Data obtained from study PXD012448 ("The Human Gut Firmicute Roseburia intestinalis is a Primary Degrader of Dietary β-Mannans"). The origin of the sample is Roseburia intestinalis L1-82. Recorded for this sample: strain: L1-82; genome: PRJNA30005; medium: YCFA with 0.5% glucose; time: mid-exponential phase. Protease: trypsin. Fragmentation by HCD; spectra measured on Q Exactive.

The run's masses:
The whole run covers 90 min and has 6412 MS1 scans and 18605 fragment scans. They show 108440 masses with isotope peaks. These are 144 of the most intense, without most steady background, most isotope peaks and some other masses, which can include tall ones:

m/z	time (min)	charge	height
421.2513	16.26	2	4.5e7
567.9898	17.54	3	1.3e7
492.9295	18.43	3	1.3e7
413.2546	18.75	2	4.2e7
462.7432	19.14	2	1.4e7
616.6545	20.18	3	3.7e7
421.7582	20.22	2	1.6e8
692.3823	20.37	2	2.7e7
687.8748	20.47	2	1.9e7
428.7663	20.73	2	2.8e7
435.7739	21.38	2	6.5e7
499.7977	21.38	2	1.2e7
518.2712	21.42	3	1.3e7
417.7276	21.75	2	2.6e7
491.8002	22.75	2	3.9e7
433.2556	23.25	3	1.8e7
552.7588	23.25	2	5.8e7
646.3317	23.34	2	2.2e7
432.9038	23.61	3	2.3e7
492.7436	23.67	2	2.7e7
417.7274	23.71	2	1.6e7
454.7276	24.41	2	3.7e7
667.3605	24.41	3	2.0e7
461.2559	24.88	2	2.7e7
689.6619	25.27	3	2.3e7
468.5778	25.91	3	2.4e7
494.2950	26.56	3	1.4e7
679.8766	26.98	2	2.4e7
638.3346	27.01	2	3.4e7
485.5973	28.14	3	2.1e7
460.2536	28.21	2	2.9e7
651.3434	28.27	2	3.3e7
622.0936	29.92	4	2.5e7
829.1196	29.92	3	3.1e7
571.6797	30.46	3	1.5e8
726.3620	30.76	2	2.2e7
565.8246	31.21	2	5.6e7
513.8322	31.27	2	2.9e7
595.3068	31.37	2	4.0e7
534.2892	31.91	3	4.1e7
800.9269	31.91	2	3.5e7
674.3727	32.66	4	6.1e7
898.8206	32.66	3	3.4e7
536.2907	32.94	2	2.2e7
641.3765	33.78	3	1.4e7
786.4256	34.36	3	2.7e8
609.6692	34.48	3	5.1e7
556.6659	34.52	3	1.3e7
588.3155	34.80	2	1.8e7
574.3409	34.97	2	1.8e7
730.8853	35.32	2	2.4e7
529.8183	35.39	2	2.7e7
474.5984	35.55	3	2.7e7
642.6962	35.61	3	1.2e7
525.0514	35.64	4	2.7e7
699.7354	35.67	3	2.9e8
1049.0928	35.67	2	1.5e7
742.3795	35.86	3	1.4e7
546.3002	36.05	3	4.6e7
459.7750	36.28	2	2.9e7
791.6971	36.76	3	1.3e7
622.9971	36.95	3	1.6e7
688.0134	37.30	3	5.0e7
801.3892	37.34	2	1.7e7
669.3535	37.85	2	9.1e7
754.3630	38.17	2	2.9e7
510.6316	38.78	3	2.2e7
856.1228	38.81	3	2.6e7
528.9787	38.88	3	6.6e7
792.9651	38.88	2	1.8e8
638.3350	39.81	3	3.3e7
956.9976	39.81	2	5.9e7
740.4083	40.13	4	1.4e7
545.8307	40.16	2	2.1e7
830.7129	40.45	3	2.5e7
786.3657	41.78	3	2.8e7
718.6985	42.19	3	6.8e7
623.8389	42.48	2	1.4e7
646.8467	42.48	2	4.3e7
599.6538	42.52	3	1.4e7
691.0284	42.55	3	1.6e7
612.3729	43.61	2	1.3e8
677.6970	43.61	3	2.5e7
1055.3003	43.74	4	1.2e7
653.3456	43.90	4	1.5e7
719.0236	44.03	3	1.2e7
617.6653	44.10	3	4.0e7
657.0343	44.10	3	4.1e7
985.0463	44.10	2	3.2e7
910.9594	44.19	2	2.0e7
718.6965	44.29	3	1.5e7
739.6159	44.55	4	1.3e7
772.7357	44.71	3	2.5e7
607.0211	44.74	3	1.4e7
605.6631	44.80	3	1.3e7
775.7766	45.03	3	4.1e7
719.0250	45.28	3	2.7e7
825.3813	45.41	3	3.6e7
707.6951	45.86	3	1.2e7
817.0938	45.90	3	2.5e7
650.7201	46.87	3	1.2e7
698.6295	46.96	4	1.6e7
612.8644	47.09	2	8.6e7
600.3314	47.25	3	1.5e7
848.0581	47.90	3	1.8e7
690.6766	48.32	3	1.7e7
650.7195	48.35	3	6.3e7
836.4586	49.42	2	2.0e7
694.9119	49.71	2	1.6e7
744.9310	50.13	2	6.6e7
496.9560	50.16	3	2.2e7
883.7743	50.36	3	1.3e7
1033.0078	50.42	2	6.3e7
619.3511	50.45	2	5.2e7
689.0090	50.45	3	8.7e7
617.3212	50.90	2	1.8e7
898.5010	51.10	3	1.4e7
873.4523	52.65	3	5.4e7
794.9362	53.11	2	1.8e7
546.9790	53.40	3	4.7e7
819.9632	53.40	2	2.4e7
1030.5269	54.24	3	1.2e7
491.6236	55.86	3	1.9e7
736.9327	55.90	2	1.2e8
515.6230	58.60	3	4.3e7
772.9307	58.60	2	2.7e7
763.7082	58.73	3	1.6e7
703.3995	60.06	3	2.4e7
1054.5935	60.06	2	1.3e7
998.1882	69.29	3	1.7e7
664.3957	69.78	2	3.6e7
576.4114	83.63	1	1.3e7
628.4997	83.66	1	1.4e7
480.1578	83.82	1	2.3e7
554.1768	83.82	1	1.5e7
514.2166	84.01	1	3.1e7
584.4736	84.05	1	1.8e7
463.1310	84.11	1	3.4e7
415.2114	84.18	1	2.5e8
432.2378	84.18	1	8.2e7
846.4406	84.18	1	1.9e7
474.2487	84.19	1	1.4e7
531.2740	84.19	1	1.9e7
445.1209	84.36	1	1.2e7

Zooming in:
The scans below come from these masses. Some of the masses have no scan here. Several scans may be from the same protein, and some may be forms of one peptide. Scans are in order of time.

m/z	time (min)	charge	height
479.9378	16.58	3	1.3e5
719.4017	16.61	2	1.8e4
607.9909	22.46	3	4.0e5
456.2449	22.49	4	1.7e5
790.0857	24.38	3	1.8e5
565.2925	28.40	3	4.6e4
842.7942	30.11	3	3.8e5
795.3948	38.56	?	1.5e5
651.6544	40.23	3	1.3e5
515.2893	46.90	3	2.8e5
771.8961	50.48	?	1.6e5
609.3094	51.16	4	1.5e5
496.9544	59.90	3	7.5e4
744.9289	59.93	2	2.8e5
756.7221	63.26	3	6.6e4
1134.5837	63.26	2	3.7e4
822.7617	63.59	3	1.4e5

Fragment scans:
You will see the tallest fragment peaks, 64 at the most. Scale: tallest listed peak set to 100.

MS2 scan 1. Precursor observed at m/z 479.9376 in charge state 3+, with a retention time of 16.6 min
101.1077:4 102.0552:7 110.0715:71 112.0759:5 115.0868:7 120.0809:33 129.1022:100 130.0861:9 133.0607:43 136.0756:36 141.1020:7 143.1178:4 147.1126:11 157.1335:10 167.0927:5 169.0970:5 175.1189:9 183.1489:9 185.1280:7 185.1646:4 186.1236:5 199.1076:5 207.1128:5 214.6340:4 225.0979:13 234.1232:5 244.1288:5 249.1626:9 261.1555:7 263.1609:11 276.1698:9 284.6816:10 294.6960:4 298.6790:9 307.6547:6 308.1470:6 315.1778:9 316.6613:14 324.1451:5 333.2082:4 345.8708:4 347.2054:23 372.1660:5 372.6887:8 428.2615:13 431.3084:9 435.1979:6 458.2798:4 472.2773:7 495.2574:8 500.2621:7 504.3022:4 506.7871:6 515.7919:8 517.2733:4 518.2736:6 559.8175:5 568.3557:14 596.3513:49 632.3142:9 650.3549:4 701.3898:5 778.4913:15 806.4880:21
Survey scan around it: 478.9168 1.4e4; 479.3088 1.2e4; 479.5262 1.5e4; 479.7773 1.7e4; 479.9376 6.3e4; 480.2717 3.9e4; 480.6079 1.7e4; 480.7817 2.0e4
Ion assignments:
H immonium: 110.07
b6: 596.35
y1: 133.06
F immonium: 120.08
b7^2: 347.21
b8: 806.49
a8: 778.49
y5^2: 316.66
a6: 568.36
internal HS: 225.10
b4: 428.26
b5^2: 263.16
b3: 315.18
internal FK: 276.17
y5: 632.31
b6^2: 298.68
b10^2: 515.79
y4: 495.26
b9^2: 472.28
y2: 261.16
internal HSFK: 500.26
internal PA-CO: 141.10
b10-H2O^2: 506.79
y5-NH3^2: 308.15
y5-H2O^2: 307.65
y2-NH3: 244.13
internal HSF: 372.17
internal PA: 169.10
b4^2: 214.63
K immonium: 101.11
Best match: TGRIPAPIHSFKN [secure, 99%]
From: UPF0210 protein RIL182_03085 (RIL182_03085, C7GEX7)

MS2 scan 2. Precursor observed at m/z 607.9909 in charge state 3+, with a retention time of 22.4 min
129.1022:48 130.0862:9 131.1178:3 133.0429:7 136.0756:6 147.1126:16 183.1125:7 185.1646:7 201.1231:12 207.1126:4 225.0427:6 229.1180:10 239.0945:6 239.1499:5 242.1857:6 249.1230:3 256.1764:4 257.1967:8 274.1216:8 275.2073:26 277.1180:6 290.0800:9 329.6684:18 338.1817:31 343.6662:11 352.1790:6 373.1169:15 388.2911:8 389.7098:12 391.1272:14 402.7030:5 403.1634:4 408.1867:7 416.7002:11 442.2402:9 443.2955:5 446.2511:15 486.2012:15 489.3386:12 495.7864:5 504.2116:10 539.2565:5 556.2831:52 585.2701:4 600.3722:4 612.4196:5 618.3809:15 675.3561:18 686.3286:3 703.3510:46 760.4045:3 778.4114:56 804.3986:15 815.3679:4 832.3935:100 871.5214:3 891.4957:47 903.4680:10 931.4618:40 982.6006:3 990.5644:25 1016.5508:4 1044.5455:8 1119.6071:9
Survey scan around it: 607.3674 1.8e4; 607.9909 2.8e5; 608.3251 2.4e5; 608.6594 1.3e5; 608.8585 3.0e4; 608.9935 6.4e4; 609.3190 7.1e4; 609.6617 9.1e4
Ion assignments:
b7: 832.39
y6: 778.41
b5: 556.28
y1-H2O: 129.10
y7: 891.50
b6: 703.35
b8: 931.46
y2: 275.21
y8: 990.56
a6: 675.36
y1: 147.11
y5: 618.38
a7: 804.40
internal C[+57.0215]ET-H2O: 373.12
y7^2: 446.25
internal C[+57.0215]ET: 391.13
internal EV-CO: 201.12
y6^2: 389.71
y4: 489.34
b7^2: 416.70
b6-NH3^2: 343.67
a8: 903.47
internal LC[+57.0215]ET: 504.21
internal EV: 229.12
internal C[+57.0215]E: 290.08
y9: 1119.61
y1-NH3: 130.09
b4: 442.24
y3: 388.29
internal LC[+57.0215]: 274.12
b9: 1044.55
y2-H2O: 257.20
b7-NH3^2: 408.19
C(cam) immonium: 133.04
b6^2: 352.18
internal IK: 242.19
internal FE: 277.12
b2-NH3: 239.15
b5-NH3: 539.26
y8^2: 495.79
b2: 256.18
b7-NH3: 815.37
a9: 1016.55
internal LC[+57.0215]E: 403.16
y5-H2O: 600.37
internal FE-CO: 249.12
y6-H2O: 760.40
b6-NH3: 686.33
Best match: VRGENFEVLC[+57.0215]ETIKK [secure, 99%]
From: UPF0210 protein RIL182_03085 (RIL182_03085, C7GEX7)

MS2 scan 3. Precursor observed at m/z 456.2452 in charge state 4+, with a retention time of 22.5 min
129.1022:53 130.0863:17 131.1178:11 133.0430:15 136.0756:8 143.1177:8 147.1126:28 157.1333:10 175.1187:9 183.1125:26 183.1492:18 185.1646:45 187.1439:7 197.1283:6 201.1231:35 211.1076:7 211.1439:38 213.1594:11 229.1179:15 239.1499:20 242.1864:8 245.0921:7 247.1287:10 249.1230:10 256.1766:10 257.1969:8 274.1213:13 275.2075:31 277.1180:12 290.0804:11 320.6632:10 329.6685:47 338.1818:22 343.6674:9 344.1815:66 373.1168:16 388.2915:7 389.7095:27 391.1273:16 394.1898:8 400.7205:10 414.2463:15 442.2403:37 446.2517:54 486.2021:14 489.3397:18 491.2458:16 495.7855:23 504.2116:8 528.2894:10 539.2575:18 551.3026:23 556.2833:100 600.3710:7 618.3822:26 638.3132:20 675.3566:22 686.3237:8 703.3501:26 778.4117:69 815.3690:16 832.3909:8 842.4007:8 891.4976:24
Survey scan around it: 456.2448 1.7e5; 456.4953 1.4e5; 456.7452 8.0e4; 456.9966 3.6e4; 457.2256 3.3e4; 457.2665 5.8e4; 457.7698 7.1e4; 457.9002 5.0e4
The same neutral mass as scan 2, at another charge and at about the same time. Shared peaks include that scan's y3, y4, y5, y6, y6^2, y7, y7^2 and y8^2.
Ion assignments:
b5: 556.28
y6: 778.41
internal ETI: 344.18
y7^2: 446.25
y1-H2O: 129.10
internal VL-CO: 185.16
b4: 442.24
internal EV-CO: 201.12
y2: 275.21
y1: 147.11
y6^2: 389.71
b6: 703.35
y5: 618.38
y7: 891.50
y8^2: 495.79
y9-H2O^2: 551.30
a6: 675.36
b2-NH3: 239.15
y4: 489.34
b5-NH3: 539.26
y1-NH3: 130.09
b7-NH3: 815.37
internal C[+57.0215]ET: 391.13
internal C[+57.0215]ET-H2O: 373.12
a4: 414.25
C(cam) immonium: 133.04
internal EV: 229.12
internal LC[+57.0215]: 274.12
internal FE: 277.12
internal VL: 213.16
internal C[+57.0215]E: 290.08
b2: 256.18
internal FE-CO: 249.12
a5: 528.29
b6-NH3^2: 343.67
b7: 832.39
internal LC[+57.0215]ET: 504.21
b6-NH3: 686.32
internal IK: 242.19
y2-H2O: 257.20
y5-H2O: 600.37
y3: 388.29
internal EV-H2O: 211.11
Best match: VRGENFEVLC[+57.0215]ETIKK [secure, 99%]
From: UPF0210 protein RIL182_03085 (RIL182_03085, C7GEX7)

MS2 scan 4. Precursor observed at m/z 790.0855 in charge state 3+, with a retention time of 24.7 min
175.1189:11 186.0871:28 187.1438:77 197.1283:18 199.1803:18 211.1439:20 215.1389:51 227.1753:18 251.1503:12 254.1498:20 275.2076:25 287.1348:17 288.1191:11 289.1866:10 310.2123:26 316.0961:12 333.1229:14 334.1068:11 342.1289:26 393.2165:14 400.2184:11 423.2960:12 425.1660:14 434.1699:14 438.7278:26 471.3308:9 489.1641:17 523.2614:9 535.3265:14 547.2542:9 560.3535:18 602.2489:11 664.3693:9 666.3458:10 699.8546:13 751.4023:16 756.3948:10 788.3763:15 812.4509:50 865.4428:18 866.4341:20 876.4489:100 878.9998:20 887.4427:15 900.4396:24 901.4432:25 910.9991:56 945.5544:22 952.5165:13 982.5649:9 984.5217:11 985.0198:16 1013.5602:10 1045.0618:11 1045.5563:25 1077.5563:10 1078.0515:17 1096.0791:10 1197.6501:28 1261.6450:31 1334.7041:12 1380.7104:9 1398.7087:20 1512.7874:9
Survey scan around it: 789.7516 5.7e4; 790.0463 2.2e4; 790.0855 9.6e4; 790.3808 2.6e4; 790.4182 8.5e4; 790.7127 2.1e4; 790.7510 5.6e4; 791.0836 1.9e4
Ion assignments: none made
Best match: unidentified
Some peaks fit a peptide that may have been co-isolated: LTGQM[+15.9949]PLVLHGGTGIPEDM[+15.9949]IKK, 3+, precursor 789.75. Ions: b2 215.14, y2 275.21, b4 400.22, y4 535.33, b5 547.25, y7 876.45, y12 1261.65, y13 1398.71

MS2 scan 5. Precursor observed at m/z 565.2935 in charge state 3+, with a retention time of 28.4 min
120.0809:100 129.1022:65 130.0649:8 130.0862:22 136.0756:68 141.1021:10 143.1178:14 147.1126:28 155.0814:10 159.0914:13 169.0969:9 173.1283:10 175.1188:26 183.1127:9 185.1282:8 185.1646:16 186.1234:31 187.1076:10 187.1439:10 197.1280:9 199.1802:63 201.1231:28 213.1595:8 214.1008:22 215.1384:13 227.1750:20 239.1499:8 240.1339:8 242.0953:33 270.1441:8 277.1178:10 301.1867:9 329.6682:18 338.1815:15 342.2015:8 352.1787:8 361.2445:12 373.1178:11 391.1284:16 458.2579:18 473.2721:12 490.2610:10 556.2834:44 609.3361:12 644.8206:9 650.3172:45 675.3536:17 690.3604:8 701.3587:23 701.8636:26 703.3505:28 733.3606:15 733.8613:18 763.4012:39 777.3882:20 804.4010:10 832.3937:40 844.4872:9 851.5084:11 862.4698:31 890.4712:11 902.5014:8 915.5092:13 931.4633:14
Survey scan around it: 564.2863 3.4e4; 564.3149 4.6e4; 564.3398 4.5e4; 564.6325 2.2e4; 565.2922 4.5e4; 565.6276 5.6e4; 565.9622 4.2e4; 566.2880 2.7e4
Against scan 2, this peptide measures about 128.09 Da lighter. Shared peaks include that scan's b5, b6, b6^2, b7, b8 and y1. Moved by the same mass: that scan's y4 to 361.24 (y3 here), y6 to 650.32 (y5 here), y7 to 763.40 (y6 here), y8 to 862.47 (y7 here).
Ion assignments:
b2-NH3^2: 120.08
y1-H2O: 129.10
y5: 650.32
b5: 556.28
b7: 832.39
y6: 763.40
y7: 862.47
y1: 147.11
b6: 703.35
y1-NH3: 130.09
a6: 675.35
internal C[+57.0215]ET: 391.13
b8: 931.46
y3: 361.24
internal C[+57.0215]ET-H2O: 373.12
a7: 804.40
b6^2: 352.18
b2-NH3: 239.15
internal EVL: 342.20
Best match: VRGENFEVLC[+57.0215]ETIK [secure, 99%]
From: UPF0210 protein RIL182_03085 (RIL182_03085, C7GEX7)

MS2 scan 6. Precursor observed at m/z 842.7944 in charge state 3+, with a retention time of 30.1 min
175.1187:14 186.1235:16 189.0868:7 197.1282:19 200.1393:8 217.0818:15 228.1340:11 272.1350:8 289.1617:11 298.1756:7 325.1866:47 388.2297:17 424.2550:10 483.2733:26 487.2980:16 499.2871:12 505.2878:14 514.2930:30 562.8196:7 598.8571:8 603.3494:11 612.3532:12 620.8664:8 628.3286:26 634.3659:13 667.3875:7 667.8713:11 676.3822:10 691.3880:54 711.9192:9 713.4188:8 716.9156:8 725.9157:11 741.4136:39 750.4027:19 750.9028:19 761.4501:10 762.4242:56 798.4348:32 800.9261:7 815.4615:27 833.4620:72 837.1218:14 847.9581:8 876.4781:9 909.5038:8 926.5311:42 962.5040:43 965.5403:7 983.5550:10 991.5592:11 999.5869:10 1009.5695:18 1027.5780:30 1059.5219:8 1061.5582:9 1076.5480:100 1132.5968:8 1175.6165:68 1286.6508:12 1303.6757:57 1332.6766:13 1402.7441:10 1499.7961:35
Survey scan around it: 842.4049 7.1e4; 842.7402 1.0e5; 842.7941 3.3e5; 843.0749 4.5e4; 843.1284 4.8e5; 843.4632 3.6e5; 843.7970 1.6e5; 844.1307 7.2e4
Ion assignments:
b3: 325.19
b9: 926.53
y1: 175.12
precursor-NH3^3: 837.12
b10^2: 499.29
b9-NH3: 909.50
Best match: NPLSVKTSVAYQALQKIAEFYR [uncertain, 60%]
From: IS66 family transposase (DW856_00090, A0A413ZDF7), if the peptide is right
Probably mixed in: TDDDGNTYVLVAEANADGSATAVKK, 3+, precursor 842.40. Ions: b2 217.08, y8 761.45, y9 876.48, y11 1061.56, y12 1132.60, y14 1332.68

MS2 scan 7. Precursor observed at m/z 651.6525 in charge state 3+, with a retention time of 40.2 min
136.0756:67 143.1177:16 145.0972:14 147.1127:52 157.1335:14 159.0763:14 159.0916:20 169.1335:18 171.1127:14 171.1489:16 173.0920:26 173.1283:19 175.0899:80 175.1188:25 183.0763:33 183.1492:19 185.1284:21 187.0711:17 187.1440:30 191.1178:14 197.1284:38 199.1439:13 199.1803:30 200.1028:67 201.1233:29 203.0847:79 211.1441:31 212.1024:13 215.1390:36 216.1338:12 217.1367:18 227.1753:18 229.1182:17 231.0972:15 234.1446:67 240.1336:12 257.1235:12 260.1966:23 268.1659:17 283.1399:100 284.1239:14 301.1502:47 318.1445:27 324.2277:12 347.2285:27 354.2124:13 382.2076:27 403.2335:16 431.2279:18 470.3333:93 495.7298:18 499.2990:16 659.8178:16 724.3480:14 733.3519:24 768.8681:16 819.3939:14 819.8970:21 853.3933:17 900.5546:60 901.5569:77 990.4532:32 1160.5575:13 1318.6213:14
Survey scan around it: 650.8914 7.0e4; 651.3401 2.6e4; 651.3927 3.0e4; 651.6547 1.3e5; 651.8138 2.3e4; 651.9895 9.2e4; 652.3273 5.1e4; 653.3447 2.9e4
Ion assignments:
a2: 175.09
b2: 203.08
y2: 234.14
y1: 147.11
y8: 990.45
y3: 347.23
y13^2: 733.35
y15^2 isotope: 819.90
y8^2: 495.73
y7: 853.39
y14^2: 768.87
y12^2: 659.82
y6: 724.35
y12: 1318.62
y15^2: 819.39
y10: 1160.56
y2-H2O: 216.13
Best match: AMITAFGTGIHEDFDISK [secure, 99%]
From: DNA gyrase subunit B (gyrB, C7GCK2)

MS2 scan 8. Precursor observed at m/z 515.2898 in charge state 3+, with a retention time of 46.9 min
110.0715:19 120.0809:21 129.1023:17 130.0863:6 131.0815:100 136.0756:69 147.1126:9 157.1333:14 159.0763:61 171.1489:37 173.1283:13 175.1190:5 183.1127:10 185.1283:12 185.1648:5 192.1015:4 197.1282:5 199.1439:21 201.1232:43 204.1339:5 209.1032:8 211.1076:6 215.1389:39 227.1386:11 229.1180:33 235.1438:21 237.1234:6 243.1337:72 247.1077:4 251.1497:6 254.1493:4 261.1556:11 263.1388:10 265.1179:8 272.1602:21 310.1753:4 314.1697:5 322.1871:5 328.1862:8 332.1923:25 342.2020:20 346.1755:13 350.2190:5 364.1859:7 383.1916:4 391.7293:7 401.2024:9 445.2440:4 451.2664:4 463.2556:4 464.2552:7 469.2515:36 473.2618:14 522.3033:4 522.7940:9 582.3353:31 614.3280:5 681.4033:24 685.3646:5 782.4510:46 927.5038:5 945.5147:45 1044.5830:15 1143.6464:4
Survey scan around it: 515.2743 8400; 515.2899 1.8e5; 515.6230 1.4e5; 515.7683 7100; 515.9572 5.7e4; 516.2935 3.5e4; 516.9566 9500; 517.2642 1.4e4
Ion assignments:
y3^2: 131.08
internal LE: 243.13
Y immonium: 136.08
b2: 159.08
y8: 782.45
y9: 945.51
internal TV: 201.12
internal LE-CO: 215.14
internal VV-CO: 171.15
y5: 469.25
internal EV: 229.12
y6: 582.34
y4: 332.19
y7: 681.40
b3: 272.16
internal VV: 199.14
internal VY-CO: 235.14
internal LEV: 342.20
H immonium: 110.07
y1-H2O: 129.10
y10: 1044.58
internal AL-CO: 157.13
y9^2: 473.26
internal VYT-H2O: 346.18
internal TV-CO: 173.13
internal AL: 185.13
y3: 261.16
internal TV-H2O: 183.11
internal VY: 263.14
y10^2: 522.79
b4: 401.20
y1: 147.11
internal YT: 265.12
internal HA: 209.10
internal EVV: 328.19
y9-H2O^2: 464.26
y8^2: 391.73
internal VYT: 364.19
internal YT-CO: 237.12
internal LH: 251.15
y1-NH3: 130.09
internal EV-H2O: 211.11
y9-H2O: 927.50
internal LHA: 322.19
y2: 204.13
internal ALE: 314.17
internal VLH: 350.22
internal YT-H2O: 247.11
b4-H2O: 383.19
b3-H2O: 254.15
internal TVLH: 451.27
internal EVV-H2O: 310.18
y11: 1143.65
internal VVYT: 463.26
Best match: SALEVVYTVLHAGGK [secure, 99%]
From: DNA gyrase subunit B (gyrB, C7GCK2)

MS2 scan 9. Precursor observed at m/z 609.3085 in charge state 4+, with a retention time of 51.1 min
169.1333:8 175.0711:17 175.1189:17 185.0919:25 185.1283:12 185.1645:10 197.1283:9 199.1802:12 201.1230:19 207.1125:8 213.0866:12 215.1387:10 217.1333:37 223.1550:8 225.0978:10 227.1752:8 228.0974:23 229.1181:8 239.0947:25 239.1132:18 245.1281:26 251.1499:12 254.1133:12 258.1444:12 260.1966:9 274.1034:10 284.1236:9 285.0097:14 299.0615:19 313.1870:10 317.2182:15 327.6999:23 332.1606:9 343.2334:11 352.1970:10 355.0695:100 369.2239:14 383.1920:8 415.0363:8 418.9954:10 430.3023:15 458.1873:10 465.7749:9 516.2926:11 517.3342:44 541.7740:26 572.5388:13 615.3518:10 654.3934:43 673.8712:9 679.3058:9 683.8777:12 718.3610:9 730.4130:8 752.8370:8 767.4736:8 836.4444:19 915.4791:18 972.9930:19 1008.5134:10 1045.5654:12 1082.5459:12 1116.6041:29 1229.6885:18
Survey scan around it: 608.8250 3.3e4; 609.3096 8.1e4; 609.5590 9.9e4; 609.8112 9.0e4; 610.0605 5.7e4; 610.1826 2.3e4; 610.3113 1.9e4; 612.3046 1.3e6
Ion assignments:
y5: 517.33
y6: 654.39
a2: 217.13
y10: 1116.60
b2: 245.13
y6^2: 327.70
y15^2: 836.44
y18^2: 972.99
y11: 1229.69
y17^2: 915.48
y3: 317.22
y4: 430.30
y22^4: 572.54
y12^2: 683.88
y9: 1045.57
internal SLG: 258.14
y19^2: 1008.51
y11^2: 615.35
internal PSSAD: 458.19
internal SAD: 274.10
internal THL: 352.20
b3: 332.16
y8^2: 465.77
y2: 260.20
y7: 767.47
b15^2: 752.84
Best match: FPSSADGTGFTHLADYIHSLGLK [secure, 99%]
From: Alpha-galactosidase (agaA_1, C7G6W6)

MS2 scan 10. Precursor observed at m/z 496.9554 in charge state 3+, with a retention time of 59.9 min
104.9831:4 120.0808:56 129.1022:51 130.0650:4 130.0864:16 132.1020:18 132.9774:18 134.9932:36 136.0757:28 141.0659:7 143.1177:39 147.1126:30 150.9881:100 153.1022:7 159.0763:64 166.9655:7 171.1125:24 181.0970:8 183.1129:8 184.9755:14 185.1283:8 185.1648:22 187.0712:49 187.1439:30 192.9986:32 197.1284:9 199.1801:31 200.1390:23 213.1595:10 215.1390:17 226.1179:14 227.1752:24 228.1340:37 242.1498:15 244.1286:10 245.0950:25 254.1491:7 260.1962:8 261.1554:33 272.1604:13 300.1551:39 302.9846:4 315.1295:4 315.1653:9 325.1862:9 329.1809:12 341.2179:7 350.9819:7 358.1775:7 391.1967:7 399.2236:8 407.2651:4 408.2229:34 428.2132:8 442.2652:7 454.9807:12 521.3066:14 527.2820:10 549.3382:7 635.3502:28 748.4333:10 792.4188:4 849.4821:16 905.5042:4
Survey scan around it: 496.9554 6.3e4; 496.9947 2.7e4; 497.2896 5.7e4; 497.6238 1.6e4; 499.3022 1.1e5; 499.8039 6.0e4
Ion assignments:
a2: 159.08
F immonium: 120.08
y1-H2O: 129.10
b2: 187.07
b3: 300.16
internal VAG: 228.13
y3: 408.22
y2: 261.16
y1: 147.11
y5: 635.35
y1-NH3: 130.09
y7: 849.48
internal AGI: 242.15
y4: 521.31
a3: 272.16
internal TLN: 329.18
y2-NH3: 244.13
b6: 527.28
y6: 748.43
b4: 399.22
internal ITLN: 442.27
y3-NH3: 391.20
internal LNI: 341.22
Best match: DALVAGITLNIFNK [secure, 99%]
From: non-reducing end alpha-L-arabinofuranosidase (ROSINTL182_06259, C7G8N3)

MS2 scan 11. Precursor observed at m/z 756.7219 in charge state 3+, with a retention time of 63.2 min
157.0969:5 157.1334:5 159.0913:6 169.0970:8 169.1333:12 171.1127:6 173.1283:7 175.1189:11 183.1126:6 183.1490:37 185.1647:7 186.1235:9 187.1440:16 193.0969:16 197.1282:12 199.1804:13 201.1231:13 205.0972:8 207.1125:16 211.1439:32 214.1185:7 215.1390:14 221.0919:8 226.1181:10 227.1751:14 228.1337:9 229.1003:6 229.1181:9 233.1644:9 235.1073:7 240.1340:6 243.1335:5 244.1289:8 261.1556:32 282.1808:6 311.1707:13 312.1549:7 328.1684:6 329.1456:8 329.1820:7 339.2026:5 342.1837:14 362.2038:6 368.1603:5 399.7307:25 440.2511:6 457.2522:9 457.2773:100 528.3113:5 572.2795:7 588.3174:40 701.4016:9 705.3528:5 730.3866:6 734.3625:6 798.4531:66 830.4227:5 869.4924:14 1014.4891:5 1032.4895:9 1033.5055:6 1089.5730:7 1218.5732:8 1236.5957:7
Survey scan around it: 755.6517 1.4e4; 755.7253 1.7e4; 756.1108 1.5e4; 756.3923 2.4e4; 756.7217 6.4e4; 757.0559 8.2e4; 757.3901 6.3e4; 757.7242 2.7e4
Ion assignments:
y4: 457.28
y7: 798.45
y5: 588.32
internal PI-CO: 183.15
internal PI: 211.14
y2: 261.16
y7^2: 399.73
internal YA-CO: 207.11
internal GY-CO: 193.10
y8: 869.49
internal PIM: 342.18
internal TV: 201.12
internal PVN: 311.17
internal PV: 197.13
internal PV-CO: 169.13
a3: 186.12
y6: 701.40
internal VE: 229.12
internal GGL: 228.13
y2-NH3: 244.13
b4: 329.15
b13-H2O: 1218.57
internal FG: 205.10
internal AP: 169.10
internal GY: 221.09
internal YA: 235.11
internal TV-CO: 173.13
b3: 214.12
b13: 1236.60
y10: 1089.57
y4-NH3: 440.25
internal MP: 229.10
internal GL: 171.11
internal TV-H2O: 183.11
internal API: 282.18
internal MPV: 328.17
b2: 157.10
b11-H2O: 1014.49
internal FGY: 368.16
Best match: GVGDTVEFGGLFGYAPIMPVNK [secure, 99%]
From: UPF0210 protein RIL182_03085 (RIL182_03085, C7GEX7)

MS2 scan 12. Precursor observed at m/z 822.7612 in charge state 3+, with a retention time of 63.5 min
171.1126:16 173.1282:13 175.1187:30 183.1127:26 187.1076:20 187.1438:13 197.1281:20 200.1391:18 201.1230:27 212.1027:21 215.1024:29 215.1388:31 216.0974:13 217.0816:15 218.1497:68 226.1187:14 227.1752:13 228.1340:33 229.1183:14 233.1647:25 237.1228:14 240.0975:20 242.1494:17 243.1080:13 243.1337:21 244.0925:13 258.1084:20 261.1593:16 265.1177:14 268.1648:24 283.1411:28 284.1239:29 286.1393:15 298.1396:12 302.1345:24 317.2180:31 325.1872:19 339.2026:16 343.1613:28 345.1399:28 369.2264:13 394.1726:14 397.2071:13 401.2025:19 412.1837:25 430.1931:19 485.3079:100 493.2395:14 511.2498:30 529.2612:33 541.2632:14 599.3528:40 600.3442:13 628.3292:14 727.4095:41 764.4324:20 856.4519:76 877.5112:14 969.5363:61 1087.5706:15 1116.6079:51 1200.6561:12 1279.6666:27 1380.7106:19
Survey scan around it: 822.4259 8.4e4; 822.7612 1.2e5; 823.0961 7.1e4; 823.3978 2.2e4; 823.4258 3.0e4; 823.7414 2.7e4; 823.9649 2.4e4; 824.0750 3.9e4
Ion assignments:
y5: 485.31
y8: 856.45
y2: 218.15
y9: 969.54
y10: 1116.61
y7: 727.41
y6: 599.35
b6: 529.26
b3: 228.13
internal LT: 215.14
y3: 317.22
b6-H2O: 511.25
internal VD: 215.10
internal VDS-H2O: 284.12
internal SEQ: 345.14
internal NPA: 283.14
b4: 343.16
y11: 1279.67
y2-NH3: 201.12
internal FL-CO: 233.16
b5-H2O: 412.18
internal VDS: 302.13
internal PAV: 268.16
internal LE: 243.13
internal NP: 212.10
internal EQ-H2O: 240.10
internal EQ: 258.11
internal LT-H2O: 197.13
internal SV: 187.11
y12: 1380.71
b5: 430.19
internal VDSV: 401.20
a3: 200.14
internal QL: 242.15
internal AV: 171.11
internal FL: 261.16
internal PAVA: 339.20
internal SE: 217.08
internal AVD: 286.14
b7: 628.33
internal TY-CO: 237.12
internal TY: 265.12
internal LT-CO: 187.14
internal QN: 243.11
Best match: GAVDSVVSEQLTYFLEQNPAVAK picked at isotope +1 [secure, 98%]
From: DNA gyrase subunit B (gyrB, C7GCK2)

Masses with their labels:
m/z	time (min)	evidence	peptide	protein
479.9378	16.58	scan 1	TGRIPAPIHSFKN	UPF0210 protein RIL182_03085 (C7GEX7)
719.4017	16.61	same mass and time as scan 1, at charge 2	TGRIPAPIHSFKN	UPF0210 protein RIL182_03085 (C7GEX7)
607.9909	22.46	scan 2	VRGENFEVLC[+57.0215]ETIKK	UPF0210 protein RIL182_03085 (C7GEX7)
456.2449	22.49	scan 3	VRGENFEVLC[+57.0215]ETIKK	UPF0210 protein RIL182_03085 (C7GEX7)
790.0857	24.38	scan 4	unlabelled	-
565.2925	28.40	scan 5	VRGENFEVLC[+57.0215]ETIK	UPF0210 protein RIL182_03085 (C7GEX7)
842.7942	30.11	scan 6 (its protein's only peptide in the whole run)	NPLSVKTSVAYQALQKIAEFYR (uncertain)	IS66 family transposase (A0A413ZDF7), if the peptide is right (rests on one peptide)
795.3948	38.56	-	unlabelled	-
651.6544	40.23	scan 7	AMITAFGTGIHEDFDISK	gyrB
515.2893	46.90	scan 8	SALEVVYTVLHAGGK	gyrB
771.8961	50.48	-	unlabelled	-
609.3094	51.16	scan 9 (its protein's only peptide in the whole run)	FPSSADGTGFTHLADYIHSLGLK	Alpha-galactosidase (C7G6W6) (rests on one peptide)
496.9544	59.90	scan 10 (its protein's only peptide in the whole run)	DALVAGITLNIFNK	non-reducing end alpha-L-arabinofuranosidase (C7G8N3) (rests on one peptide)
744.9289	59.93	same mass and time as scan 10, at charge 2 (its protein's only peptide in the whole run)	DALVAGITLNIFNK	non-reducing end alpha-L-arabinofuranosidase (C7G8N3) (rests on one peptide)
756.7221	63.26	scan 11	GVGDTVEFGGLFGYAPIMPVNK	UPF0210 protein RIL182_03085 (C7GEX7)
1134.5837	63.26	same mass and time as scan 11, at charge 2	GVGDTVEFGGLFGYAPIMPVNK	UPF0210 protein RIL182_03085 (C7GEX7)
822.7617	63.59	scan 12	GAVDSVVSEQLTYFLEQNPAVAK picked at isotope +1	gyrB

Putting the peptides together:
- Scans 1, 2, 3, 5 and 11: 4 peptides of UPF0210 protein RIL182_03085 (RIL182_03085, C7GEX7). These scans cover residues 233-247, 411-432 and 442-454 of its 454 residues.
- Scans 7, 8 and 12: 3 peptides of DNA gyrase subunit B (gyrB, C7GCK2). These scans cover residues 95-109, 356-378 and 478-495 of its 645 residues.